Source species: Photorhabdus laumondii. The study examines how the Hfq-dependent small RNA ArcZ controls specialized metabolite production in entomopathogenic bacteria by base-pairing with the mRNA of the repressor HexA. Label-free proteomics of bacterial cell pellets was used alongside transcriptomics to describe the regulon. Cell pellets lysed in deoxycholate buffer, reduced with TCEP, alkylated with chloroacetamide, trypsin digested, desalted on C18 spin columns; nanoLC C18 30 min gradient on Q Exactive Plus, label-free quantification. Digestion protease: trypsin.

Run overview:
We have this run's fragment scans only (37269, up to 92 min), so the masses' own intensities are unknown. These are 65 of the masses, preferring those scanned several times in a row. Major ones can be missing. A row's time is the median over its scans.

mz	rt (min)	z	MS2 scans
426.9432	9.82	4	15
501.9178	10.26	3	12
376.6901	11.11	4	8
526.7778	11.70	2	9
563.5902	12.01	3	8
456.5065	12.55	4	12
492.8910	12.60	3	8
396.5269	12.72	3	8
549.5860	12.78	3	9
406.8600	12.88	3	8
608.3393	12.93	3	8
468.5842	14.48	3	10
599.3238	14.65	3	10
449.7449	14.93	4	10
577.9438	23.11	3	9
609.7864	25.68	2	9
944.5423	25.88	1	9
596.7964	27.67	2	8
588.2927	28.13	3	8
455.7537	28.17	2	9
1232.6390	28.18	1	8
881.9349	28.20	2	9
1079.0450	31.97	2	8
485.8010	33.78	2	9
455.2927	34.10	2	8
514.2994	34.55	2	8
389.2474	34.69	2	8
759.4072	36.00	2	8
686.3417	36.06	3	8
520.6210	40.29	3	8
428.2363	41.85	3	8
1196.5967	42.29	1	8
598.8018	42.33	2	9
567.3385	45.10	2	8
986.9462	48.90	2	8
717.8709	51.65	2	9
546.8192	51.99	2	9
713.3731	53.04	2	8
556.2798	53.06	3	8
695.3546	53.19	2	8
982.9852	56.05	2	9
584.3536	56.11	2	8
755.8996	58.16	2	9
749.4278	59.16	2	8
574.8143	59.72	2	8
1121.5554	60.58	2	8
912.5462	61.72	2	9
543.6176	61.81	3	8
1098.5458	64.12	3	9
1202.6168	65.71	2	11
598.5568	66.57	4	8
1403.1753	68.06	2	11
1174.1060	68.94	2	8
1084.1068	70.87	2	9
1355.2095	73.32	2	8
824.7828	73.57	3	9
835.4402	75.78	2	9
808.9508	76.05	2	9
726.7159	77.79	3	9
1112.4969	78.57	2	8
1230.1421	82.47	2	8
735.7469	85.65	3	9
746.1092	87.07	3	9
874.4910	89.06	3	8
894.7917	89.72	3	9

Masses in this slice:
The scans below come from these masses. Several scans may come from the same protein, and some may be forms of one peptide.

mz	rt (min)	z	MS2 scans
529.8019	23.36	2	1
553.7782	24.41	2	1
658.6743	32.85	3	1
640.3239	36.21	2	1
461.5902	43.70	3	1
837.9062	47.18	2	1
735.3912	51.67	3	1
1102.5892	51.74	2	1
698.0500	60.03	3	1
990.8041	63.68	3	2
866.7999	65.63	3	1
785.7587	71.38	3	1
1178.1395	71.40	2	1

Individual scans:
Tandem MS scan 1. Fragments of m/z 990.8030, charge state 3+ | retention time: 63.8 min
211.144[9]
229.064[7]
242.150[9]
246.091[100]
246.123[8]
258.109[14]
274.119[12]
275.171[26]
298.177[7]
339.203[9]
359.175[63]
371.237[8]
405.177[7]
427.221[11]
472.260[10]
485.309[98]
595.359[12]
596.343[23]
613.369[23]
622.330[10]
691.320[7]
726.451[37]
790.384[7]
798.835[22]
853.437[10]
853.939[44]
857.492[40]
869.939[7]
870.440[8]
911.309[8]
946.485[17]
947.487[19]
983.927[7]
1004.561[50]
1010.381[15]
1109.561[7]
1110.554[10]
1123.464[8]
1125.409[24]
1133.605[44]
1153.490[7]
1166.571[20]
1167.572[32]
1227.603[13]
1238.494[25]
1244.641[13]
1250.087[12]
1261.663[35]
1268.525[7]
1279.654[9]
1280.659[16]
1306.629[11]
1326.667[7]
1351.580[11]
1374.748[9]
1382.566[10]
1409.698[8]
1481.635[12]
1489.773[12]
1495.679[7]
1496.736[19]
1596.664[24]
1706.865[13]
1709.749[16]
Peptide matches: no confident match
Some peaks fit a peptide that may have been co-isolated: SWPLSELGYGVVNDDVTK/2 at m/z 989.99, with b2 = 274.119, y6 = 691.320, y7 = 790.384, b8 = 870.440, y9 = 946.485, y10 = 1109.561, y11 = 1166.571, y12 = 1279.654

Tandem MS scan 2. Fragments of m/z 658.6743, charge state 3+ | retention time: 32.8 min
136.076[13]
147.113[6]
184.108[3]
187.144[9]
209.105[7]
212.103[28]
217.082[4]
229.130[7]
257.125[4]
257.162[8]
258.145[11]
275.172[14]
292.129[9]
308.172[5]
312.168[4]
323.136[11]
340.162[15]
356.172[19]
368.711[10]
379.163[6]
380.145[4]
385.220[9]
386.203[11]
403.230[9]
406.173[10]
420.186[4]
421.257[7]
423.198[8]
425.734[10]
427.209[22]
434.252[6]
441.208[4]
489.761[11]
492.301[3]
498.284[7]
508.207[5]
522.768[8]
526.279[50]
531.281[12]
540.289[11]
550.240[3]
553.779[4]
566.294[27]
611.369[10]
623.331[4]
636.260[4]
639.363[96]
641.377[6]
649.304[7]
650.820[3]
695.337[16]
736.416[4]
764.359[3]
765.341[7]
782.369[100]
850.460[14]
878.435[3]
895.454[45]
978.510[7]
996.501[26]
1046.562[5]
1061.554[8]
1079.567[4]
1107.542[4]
Peptide matches:
1. FAHAVLPNQTISEYQQK (confidence 0.99)
From: Hydroxyacylglutathione hydrolase (gloB, Q7N809)
Labelled peaks: y6 = 782.369, b6 = 639.363, b5 = 526.279, y7 = 895.454, int PN = 212.103, y4 = 566.294, y8 = 996.501, b4 = 427.209, b3 = 356.172, y5 = 695.337, int PNQ = 340.162, b8 = 850.460, y2 = 275.172, Imm-Y = 136.076, b10-H2O++ = 531.281, y3-NH3 = 386.203, b9++ = 489.761, b10++ = 540.289, y2-NH3 = 258.145, a6 = 611.369, b8++ = 425.734, b7++ = 368.711, y3-H2O = 385.220, y3 = 403.230, int YQ = 292.129, b10-H2O = 1061.554, y2-H2O = 257.162, int QQ-CO = 229.130, a5 = 498.284, int HAVL = 421.257, y6-NH3 = 765.341, b9 = 978.510, int AH = 209.105, y1 = 147.113, int SEYQ = 508.207, int HAV = 308.172, y9-H2O++ = 553.779, int SE = 217.082, int QQ = 257.125, int SEY = 380.145, b10 = 1079.567, y9-NH3 = 1107.542, int PNQT = 441.208, int YQQ = 420.186, b7 = 736.416, int PN-CO = 184.108, y6-H2O = 764.359

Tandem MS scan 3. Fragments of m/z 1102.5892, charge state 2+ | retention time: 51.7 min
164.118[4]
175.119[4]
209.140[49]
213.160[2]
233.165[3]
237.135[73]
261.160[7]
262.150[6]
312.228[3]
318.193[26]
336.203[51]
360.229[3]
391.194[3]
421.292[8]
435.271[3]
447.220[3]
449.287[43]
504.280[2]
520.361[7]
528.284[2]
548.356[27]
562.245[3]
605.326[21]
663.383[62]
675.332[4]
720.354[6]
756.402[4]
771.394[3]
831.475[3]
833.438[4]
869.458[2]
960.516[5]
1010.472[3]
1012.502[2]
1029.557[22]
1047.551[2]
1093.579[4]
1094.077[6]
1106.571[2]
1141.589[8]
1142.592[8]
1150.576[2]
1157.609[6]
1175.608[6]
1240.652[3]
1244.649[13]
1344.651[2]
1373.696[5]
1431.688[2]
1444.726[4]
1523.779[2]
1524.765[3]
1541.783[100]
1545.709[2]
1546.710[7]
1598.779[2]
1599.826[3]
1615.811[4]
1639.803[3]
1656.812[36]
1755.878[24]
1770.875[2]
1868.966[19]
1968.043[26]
Peptide matches:
1. HVVIVDPAESQPVLDTLESR (confidence 0.90)
From: Hydroxyacylglutathione hydrolase (gloB, Q7N809)
Labelled peaks: y14 = 1541.783, b2 = 237.135, b6 = 663.383, b3 = 336.203, a2 = 209.140, b4 = 449.287, y15 = 1656.812, b5 = 548.356, y18 = 1968.043, b3-H2O = 318.193, y16 = 1755.878, y9 = 1029.557, y5 = 605.326, y17 = 1868.966, y11 = 1244.649, a4 = 421.292, a5 = 520.361, y2 = 262.150, parent-NH3++ = 1094.077, y6 = 720.354, b11 = 1175.608, y10 = 1157.609, y12 = 1373.696, b9 = 960.516, y1 = 175.119, y7 = 833.438, y13 = 1444.726, parent-H2O++ = 1093.579, y14-NH3 = 1524.765, b15 = 1599.826, y14++ = 771.394, y3 = 391.194, int VVI = 312.228, b8 = 831.475, b10 = 1047.551, int VI = 213.160, y14-H2O = 1523.779, y4 = 504.280

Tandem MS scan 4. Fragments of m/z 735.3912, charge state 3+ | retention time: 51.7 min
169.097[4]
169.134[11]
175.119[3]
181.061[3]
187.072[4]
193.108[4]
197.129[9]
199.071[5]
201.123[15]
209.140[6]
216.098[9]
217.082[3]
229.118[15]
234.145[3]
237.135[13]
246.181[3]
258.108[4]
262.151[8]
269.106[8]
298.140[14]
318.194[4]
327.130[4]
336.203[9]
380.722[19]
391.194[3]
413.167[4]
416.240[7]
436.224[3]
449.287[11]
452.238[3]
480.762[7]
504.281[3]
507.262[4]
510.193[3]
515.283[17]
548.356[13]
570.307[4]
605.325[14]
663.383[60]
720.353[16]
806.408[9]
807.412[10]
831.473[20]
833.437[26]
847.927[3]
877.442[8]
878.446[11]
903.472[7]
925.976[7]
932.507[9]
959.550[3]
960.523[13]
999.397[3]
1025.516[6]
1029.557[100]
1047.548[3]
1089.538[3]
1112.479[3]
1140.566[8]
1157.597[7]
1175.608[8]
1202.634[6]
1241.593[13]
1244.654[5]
The same neutral mass as scan 3, in a different charge state and at about the same time. Shared peaks include that scan's y2, y3, y4, y5, y6, y7, y9 and y11.
Peptide matches:
1. HVVIVDPAESQPVLDTLESR (confidence 0.99)
From: Hydroxyacylglutathione hydrolase (gloB, Q7N809)
Labelled peaks: y9 = 1029.557, b6 = 663.383, y7 = 833.437, b8 = 831.473, b7++ = 380.722, y9++ = 515.283, y6 = 720.353, y5 = 605.325, int PAE = 298.140, b5 = 548.356, b9 = 960.523, b2 = 237.135, int PV-CO = 169.134, b4 = 449.287, y16++ = 878.446, b3 = 336.203, int PV = 197.129, int SQ = 216.098, y8 = 932.507, y2 = 262.151, b11 = 1175.608, b8++ = 416.240, b9++ = 480.762, y17-H2O++ = 925.976, a2 = 209.140, y11 = 1244.654, int ES-H2O = 199.071, int PA = 169.097, b3-H2O = 318.194, int DPAE = 413.167, y10-H2O++ = 570.307, y3 = 391.194, int ES = 217.082, y1 = 175.119, b10 = 1047.548, y4 = 504.281
Apparently also in the isolation window: VETDFAAEVAAMSK/2 at m/z 734.85, with b2 = 229.118, y2 = 234.145, y4 = 436.224, y5 = 507.262, y8 = 806.408, y9 = 877.442

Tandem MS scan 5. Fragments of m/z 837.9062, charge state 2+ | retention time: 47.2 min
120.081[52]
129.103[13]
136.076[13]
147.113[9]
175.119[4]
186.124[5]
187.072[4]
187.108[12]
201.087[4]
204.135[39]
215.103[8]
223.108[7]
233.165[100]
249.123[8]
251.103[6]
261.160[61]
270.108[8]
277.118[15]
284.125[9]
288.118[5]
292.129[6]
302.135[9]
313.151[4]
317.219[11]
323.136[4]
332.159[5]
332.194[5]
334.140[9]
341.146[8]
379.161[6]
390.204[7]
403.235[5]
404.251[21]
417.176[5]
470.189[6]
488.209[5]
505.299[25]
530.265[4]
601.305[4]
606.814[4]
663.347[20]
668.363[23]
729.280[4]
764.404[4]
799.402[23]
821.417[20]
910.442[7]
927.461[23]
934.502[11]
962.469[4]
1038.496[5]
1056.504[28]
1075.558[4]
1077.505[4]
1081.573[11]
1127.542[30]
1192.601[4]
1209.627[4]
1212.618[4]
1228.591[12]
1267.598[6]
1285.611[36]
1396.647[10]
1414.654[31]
Peptide matches:
1. LFEGTAEQMYTSIGK (confidence 0.99)
From: Hydroxyacylglutathione hydrolase (gloB, Q7N809)
Labelled peaks: a2 = 233.165, b2 = 261.160, Imm-F = 120.081, y2 = 204.135, y12 = 1285.611, y13 = 1414.654, y10 = 1127.542, y9 = 1056.504, y5 = 505.299, y7 = 799.402, y6 = 668.363, y8 = 927.461, y4 = 404.251, int FE = 277.118, y1-H2O = 129.103, Imm-Y = 136.076, y2-NH3 = 187.108, y11 = 1228.591, y3 = 317.219, y13-H2O = 1396.647, int FEG = 334.140, int TAE = 302.135, y1 = 147.113, int TAE-H2O = 284.125, int FE-CO = 249.123, int EGT-H2O = 270.108, b3 = 390.204, y8-NH3 = 910.442, y12-H2O = 1267.598, y2-H2O = 186.124, int EGT = 288.118, y9-H2O = 1038.496, b6-H2O = 601.305, int AE = 201.087, b5-H2O = 530.265, int EG = 187.072

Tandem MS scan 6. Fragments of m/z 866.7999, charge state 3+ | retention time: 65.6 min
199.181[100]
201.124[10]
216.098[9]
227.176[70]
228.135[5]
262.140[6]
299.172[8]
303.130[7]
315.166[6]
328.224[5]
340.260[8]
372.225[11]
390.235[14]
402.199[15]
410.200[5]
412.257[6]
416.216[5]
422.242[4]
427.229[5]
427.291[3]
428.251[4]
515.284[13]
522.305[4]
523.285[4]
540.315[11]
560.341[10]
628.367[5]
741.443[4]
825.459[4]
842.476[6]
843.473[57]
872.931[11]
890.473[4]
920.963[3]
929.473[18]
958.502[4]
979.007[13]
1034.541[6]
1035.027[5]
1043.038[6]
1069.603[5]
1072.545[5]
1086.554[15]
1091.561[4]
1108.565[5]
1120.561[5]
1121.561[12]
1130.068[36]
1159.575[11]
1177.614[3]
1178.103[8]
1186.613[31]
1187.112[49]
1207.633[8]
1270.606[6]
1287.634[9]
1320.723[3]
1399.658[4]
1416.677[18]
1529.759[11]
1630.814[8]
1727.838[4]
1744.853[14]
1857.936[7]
Peptide matches:
1. LIISSQVINTLEQSNDPWGIKDK (confidence 0.99)
From: PAS domain-containing protein (GPY51_04690, A0A6L9JNA1)
Labelled peaks: a2 = 199.181, b2 = 227.176, y7 = 843.473, y21++ iso1 = 1187.112, y20++ = 1130.068, y21++ = 1186.613, y16++ = 929.473, y12 = 1416.677, y19++ = 1086.554, int SSQV = 402.199, y15 = 1744.853, y3 = 390.235, y17++ = 979.007, y20-NH3++ = 1121.561, y13 = 1529.759, y15++ = 872.931, y3-H2O = 372.225, y10 = 1159.575, y5 = 560.341, int IS = 201.124, int SQ = 216.098, y11 = 1287.634, y14 = 1630.814, y21-NH3++ = 1178.103, b3 = 340.260, int SSQ = 303.130, y16 = 1857.936, int SQV = 315.166, y11-NH3 = 1270.606, y2 = 262.140, y18++ = 1043.038, int ISSQ = 416.216, int QV = 228.135, y9 = 1072.545, y8 = 958.502, y7-H2O = 825.459, y7++ = 422.242, y12-NH3 = 1399.658, int SQVI = 428.251, y15-NH3 = 1727.838, b4 = 427.291, y16-NH3++ = 920.963, y21-H2O++ = 1177.614

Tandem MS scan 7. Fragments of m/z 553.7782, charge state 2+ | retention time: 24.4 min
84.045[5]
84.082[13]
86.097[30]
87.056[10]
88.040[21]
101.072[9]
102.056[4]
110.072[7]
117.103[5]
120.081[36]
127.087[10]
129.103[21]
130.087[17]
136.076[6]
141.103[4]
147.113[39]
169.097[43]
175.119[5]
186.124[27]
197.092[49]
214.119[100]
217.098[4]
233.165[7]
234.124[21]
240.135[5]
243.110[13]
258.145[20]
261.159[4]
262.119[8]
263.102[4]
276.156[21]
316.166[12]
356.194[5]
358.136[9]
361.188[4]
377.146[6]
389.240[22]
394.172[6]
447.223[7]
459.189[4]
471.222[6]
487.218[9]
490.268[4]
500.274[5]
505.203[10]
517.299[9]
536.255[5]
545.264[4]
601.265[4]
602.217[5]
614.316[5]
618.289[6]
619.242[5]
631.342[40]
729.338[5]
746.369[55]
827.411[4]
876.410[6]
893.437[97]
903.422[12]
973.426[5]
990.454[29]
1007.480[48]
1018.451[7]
Peptide matches:
1. VNFDNQLEK (confidence 0.99)
From: DUF416 family protein (GPY51_23475, A0A6L9JQV2)
Labelled peaks: b2 = 214.119, y7 = 893.437, y6 = 746.369, b2-NH3 = 197.092, y8 = 1007.480, y5 = 631.342, y1 = 147.113, Imm-F = 120.081, Imm-L/I = 86.097, y8-NH3 = 990.454, a2 = 186.124, y3 = 389.240, Imm-D = 88.040, int NF-CO = 234.124, y2 = 276.156, y1-H2O = 129.103, y2-H2O = 258.145, y1-NH3 = 130.087, Imm-K-NH3 = 84.082, int NQ = 243.110, int FDNQ = 505.203, Imm-N = 87.056, int DNQ = 358.136, y4 = 517.299, Imm-Q = 101.072, int NF = 262.119, y7++ = 447.223, int NFD = 377.146, int DNQL = 471.222, y7-NH3 = 876.410, y4-NH3 = 500.274, Imm-E-H2O = 84.045, int NQL = 356.194, y5-NH3 = 614.316, y6-NH3 = 729.338, Imm-E = 102.056, int FD = 263.102, b4-NH3 = 459.189, parent-NH3++ = 545.264, b3 = 361.188

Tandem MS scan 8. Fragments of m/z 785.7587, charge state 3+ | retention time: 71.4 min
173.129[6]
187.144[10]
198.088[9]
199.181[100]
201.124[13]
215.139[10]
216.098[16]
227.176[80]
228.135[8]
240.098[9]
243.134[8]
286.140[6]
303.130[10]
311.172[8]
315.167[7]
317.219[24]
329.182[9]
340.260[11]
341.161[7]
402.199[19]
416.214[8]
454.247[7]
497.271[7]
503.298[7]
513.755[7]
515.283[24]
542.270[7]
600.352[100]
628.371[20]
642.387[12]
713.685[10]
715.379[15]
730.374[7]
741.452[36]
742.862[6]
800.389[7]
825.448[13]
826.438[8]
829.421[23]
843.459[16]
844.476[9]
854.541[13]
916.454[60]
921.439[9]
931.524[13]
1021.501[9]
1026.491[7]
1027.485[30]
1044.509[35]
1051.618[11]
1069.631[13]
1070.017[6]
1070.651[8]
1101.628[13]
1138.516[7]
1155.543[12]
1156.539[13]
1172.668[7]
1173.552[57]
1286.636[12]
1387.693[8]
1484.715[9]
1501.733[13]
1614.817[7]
Relative to scan 6, this peptide measures about 243.12 Da lighter. Shared peaks include that scan's b2 and b3. Moved by the same mass: scan 6's y5 to 317.219 (y3 here), y7 to 600.352 (y5 here), y8 to 715.379 (y6 here), y9 to 829.421 (y7 here), y10 to 916.454 (y8 here).
Peptide matches:
1. LIISSQVINTLEQSNDPWGIK (confidence 0.99)
From: PAS domain-containing protein (GPY51_04690, A0A6L9JNA1)
Labelled peaks: y5 = 600.352, a2 = 199.181, b2 = 227.176, y8 = 916.454, y10 = 1173.552, b7 = 741.452, y9 = 1044.509, y9-NH3 = 1027.485, y3 = 317.219, y7 = 829.421, int SSQV = 402.199, int SQ = 216.098, y6 = 715.379, y10-NH3 = 1156.539, int IS = 201.124, b10 = 1069.631, y13 = 1501.733, b8 = 854.541, y11 = 1286.636, y10-H2O = 1155.543, b6 = 642.387, b10-H2O = 1051.618, b3 = 340.260, int TL = 215.139, int TL-CO = 187.144, int SSQ = 303.130, y13-NH3 = 1484.715, int SQ-H2O = 198.088, int INT = 329.182, int ISSQ = 416.214, int QV = 228.135, b10 iso1 = 1070.651, y12 = 1387.693, int INT-H2O = 311.172, int LE = 243.134, y9-H2O++ = 513.755, int SQV = 315.167, int PWG = 341.161, int PWGI = 454.247, y4 = 503.298, y14 = 1614.817, int IS-CO = 173.129, y13-NH3++ = 742.862

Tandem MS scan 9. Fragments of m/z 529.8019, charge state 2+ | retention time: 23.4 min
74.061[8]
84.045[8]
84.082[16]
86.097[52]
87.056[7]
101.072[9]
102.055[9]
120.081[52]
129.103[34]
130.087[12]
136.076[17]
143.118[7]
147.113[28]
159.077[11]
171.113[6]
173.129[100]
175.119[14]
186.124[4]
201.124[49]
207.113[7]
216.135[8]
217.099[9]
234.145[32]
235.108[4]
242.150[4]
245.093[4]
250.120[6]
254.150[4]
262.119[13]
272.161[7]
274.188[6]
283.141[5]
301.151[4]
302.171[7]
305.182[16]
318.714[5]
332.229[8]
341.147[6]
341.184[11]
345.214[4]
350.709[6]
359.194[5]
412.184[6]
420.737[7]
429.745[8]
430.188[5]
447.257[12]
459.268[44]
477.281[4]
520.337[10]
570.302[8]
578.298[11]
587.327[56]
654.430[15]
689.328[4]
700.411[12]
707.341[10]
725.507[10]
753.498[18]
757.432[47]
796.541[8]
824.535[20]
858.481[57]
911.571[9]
Peptide matches:
1. SLTGLQGQVR (confidence 0.99)
From: Cell division protein DedD (dedD, A0A6L9JSI5)
Labelled peaks: a2 = 173.129, y8 = 858.481, y5 = 587.327, Imm-L/I = 86.097, b2 = 201.124, y7 = 757.432, y4 = 459.268, y1 = 175.119, y6 = 700.411, b4-H2O = 341.184, int TG = 159.077, Imm-Q = 101.072, y8++ = 429.745, Imm-T = 74.061, y5-NH3 = 570.302, Imm-Q-NH3 = 84.045, int LTG = 272.161, y8-H2O++ = 420.737, b3 = 302.171, int GL-CO = 143.118, int GL = 171.113, y6++ = 350.709, y2 = 274.188, b4 = 359.194, int LQ = 242.150, int LTG-H2O = 254.150, y9-H2O++ = 477.281
Apparently also in the isolation window: RILITGVASK/2 at m/z 529.34, with y1 = 147.113, y2 = 234.145, y3 = 305.182, b6 = 654.430, b7 = 753.498, b8 = 824.535, b9 = 911.571

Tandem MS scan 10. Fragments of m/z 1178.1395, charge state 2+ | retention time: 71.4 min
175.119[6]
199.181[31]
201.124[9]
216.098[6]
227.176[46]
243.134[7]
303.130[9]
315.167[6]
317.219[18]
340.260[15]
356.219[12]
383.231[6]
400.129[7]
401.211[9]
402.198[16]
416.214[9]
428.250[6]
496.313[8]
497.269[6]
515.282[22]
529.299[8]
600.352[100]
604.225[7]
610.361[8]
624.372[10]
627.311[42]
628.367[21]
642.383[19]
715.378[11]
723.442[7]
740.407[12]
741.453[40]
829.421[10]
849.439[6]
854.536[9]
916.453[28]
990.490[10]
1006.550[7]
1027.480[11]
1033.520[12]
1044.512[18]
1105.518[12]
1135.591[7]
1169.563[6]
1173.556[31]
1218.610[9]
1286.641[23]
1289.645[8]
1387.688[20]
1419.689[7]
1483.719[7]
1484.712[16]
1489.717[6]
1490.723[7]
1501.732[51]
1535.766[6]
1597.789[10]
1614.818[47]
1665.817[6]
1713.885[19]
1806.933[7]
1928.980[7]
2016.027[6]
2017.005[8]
Same neutral mass as scan 8, in a different charge state and at about the same time. Recurring here: that scan's y7, y8, y9, y10, y11, y12, y13 and y14.
Peptide matches:
1. LIISSQVINTLEQSNDPWGIK (confidence 0.90)
From: PAS domain-containing protein (GPY51_04690, A0A6L9JNA1)
Labelled peaks: y5 = 600.352, y13 = 1501.732, y14 = 1614.818, b2 = 227.176, b7 = 741.453, y10 = 1173.556, a2 = 199.181, y8 = 916.453, y11 = 1286.641, y12 = 1387.688, b6 = 642.383, y15 = 1713.885, y3 = 317.219, y9 = 1044.512, y13-NH3 = 1484.712, int SSQV = 402.198, b3 = 340.260, y9-NH3 = 1027.480, y6 = 715.378, y7 = 829.421, y14-NH3 = 1597.789, b6-H2O = 624.372, int ISSQ = 416.214, b8 = 854.536, int SSQ = 303.130, int IS = 201.124, b5-H2O = 496.313, b7-H2O = 723.442, y13-H2O = 1483.719, y17 = 1928.980, int LE = 243.134, int SQ = 216.098, int SQV = 315.167, int SQVI = 428.250

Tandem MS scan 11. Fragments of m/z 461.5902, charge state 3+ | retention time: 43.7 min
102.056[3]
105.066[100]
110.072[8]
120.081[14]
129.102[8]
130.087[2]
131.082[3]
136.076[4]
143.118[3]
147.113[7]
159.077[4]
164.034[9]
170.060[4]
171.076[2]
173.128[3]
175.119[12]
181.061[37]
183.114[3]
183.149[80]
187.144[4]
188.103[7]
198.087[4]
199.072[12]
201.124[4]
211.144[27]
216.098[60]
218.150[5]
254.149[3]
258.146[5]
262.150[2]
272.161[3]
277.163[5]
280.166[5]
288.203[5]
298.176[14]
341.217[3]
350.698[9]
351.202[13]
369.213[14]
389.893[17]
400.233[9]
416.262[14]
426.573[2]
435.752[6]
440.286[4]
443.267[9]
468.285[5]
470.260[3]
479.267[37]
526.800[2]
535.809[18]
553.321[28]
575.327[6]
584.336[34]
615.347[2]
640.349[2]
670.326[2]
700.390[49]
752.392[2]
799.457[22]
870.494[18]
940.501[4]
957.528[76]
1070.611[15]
Peptide matches:
1. SQPLSAVFHQLR (confidence 0.99)
From: Hydroxyacylglutathione hydrolase (gloB, Q7N809)
Labelled peaks: int PL-CO = 183.149, y8 = 957.528, b2 = 216.098, y5 = 700.390, y8++ = 479.267, y10++ = 584.336, y4 = 553.321, int PL = 211.144, y6 = 799.457, y9++ = 535.809, y7 = 870.494, y10+++ = 389.893, y9 = 1070.611, y3 = 416.262, Imm-F = 120.081, int PLSA = 369.213, int PLS = 298.176, y1 = 175.119, b2-NH3 = 199.072, y6++ = 400.233, y5++ = 350.698, Imm-H = 110.072, a2 = 188.103, y7++ = 435.752, y10-H2O++ = 575.327, y4++ = 277.163, y2 = 288.203, int PLSAV = 468.285, int SAV = 258.146, int PLS-H2O = 280.166, b2-H2O = 198.087, int LS = 201.124, int SA = 159.077, y8-NH3 = 940.501, int LSA-H2O = 254.149, int LS-CO = 173.128, y8-H2O++ = 470.260, int SA-CO = 131.082, int LS-H2O = 183.114, int LSA = 272.161, int PLSAVF = 615.347, y9-H2O++ = 526.800

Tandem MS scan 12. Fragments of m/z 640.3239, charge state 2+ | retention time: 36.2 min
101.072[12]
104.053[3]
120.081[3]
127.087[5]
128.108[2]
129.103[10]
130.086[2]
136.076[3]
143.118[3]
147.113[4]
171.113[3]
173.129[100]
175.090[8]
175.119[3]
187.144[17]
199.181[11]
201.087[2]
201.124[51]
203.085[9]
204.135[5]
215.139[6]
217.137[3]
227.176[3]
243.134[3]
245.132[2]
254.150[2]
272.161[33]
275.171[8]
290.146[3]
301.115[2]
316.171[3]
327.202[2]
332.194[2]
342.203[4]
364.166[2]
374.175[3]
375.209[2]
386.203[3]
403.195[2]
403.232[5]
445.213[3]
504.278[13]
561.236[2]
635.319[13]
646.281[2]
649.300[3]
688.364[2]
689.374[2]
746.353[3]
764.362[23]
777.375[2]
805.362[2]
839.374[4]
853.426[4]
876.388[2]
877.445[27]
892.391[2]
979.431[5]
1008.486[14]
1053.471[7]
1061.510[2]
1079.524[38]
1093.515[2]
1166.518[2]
Peptide matches:
1. TVAMLEMTQAGK (confidence 0.99)
From: DUF416 family protein (GPY51_23475, A0A6L9JQV2)
Labelled peaks: a2 = 173.129, b2 = 201.124, y10 = 1079.524, b3 = 272.161, y7 = 764.362, y9 = 1008.486, y6 = 635.319, y5 = 504.278, Imm-Q = 101.072, y1-H2O = 129.103, int AM = 203.085, y3 = 275.171, int AM-CO = 175.090, int LE-CO = 215.139, y2 = 204.135, y4 = 403.232, y1 = 147.113, int VA-CO = 143.118, Imm-M = 104.053, int LE = 243.134, y7-H2O = 746.353, int VA = 171.113, int AMLE = 445.213, y4-NH3 = 386.203, int ML-CO = 217.137, int AML = 316.171, y7-NH3++ = 374.175, b3-H2O = 254.150, y1-NH3 = 130.086, y10-H2O = 1061.510, int ML = 245.132
Apparently also in the isolation window: DGQSGWMLDDR/2 at m/z 640.27, with y1 = 175.119, y2 = 290.146, b3 = 301.115, y5 = 649.300, y7 = 892.391, y8 = 979.431

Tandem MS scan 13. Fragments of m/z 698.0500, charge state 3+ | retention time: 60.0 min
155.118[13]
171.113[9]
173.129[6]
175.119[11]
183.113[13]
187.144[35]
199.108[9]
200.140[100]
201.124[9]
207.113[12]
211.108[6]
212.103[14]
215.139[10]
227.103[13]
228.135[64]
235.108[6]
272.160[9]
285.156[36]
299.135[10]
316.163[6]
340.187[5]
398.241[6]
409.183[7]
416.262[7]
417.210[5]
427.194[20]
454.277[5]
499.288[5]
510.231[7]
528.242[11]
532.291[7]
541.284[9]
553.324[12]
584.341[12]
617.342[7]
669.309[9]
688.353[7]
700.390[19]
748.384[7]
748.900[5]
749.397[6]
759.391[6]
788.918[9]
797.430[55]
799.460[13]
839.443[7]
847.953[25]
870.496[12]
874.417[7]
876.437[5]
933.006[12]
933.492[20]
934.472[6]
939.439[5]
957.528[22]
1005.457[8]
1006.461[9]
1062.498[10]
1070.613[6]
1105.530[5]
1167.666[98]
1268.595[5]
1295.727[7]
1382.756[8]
Relative to scan 11, this peptide measures about 709.38 Da heavier. Recurring here: that scan's y3, y4, y5, y6, y7, y8, y9 and y10++.
Peptide matches:
1. NIGITPNSQPLSAVFHQLR (confidence 0.99)
From: Hydroxyacylglutathione hydrolase (gloB, Q7N809)
Labelled peaks: a2 = 200.140, y10 = 1167.666, b2 = 228.135, b3 = 285.156, int IT-CO = 187.144, y15++ = 847.953, y8 = 957.528, int PNSQ = 427.194, y17++ iso1 = 933.492, y5 = 700.390, int PN = 212.103, int LS-H2O = 183.113, y6 = 799.460, y4 = 553.324, y10++ = 584.341, y7 = 870.496, y17++ = 933.006, y1 = 175.119, int IT = 215.139, int PNS = 299.135, int TP = 199.108, int GIT = 272.160, int IG = 171.113, int LS = 201.124, y14-NH3++ = 788.918, y12 = 1382.756, y3 = 416.262, y11 = 1295.727, y15-NH3++ = 839.443, b2-NH3 = 211.108, y9 = 1070.613, b4 = 398.241, int LS-CO = 173.129, y13++ iso1 = 749.397, y13++ = 748.900, b5 = 499.288
Apparently also in the isolation window: YASLC(cam)DIYVMDAFGTAHR/3 at m/z 697.32, with b2 = 235.108, y5 = 541.284, y6 = 688.353, y7 = 759.391, y8 = 874.417, y9 = 1005.457

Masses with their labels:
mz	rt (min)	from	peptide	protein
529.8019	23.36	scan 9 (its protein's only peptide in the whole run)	SLTGLQGQVR	dedD (rests on one peptide)
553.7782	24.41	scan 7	VNFDNQLEK	DUF416 family protein (A0A6L9JQV2)
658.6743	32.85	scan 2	FAHAVLPNQTISEYQQK	gloB
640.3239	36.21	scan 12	TVAMLEMTQAGK	DUF416 family protein (A0A6L9JQV2)
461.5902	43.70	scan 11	SQPLSAVFHQLR	gloB
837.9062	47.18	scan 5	LFEGTAEQMYTSIGK	gloB
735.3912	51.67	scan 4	HVVIVDPAESQPVLDTLESR	gloB
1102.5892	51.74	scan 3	HVVIVDPAESQPVLDTLESR	gloB
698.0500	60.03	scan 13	NIGITPNSQPLSAVFHQLR	gloB
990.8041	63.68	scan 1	no label	-
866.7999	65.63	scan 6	LIISSQVINTLEQSNDPWGIKDK	PAS domain-containing protein (A0A6L9JNA1)
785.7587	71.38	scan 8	LIISSQVINTLEQSNDPWGIK	PAS domain-containing protein (A0A6L9JNA1)
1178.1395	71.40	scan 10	LIISSQVINTLEQSNDPWGIK	PAS domain-containing protein (A0A6L9JNA1)

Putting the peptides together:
- Scans 2, 3, 4, 5, 11 and 13: 5 peptides of Hydroxyacylglutathione hydrolase (gloB, Q7N809). These scans cover residues 23-42, 137-151, 174-190 and 226-244 of its 250 residues.
- Scans 6, 8 and 10: 2 peptides of PAS domain-containing protein (GPY51_04690, A0A6L9JNA1). These scans cover residues 5-27 of its 226 residues.
- Scans 7 and 12: 2 peptides of DUF416 family protein (GPY51_23475, A0A6L9JQV2). These scans cover residues 66-74 and 126-137 of its 196 residues.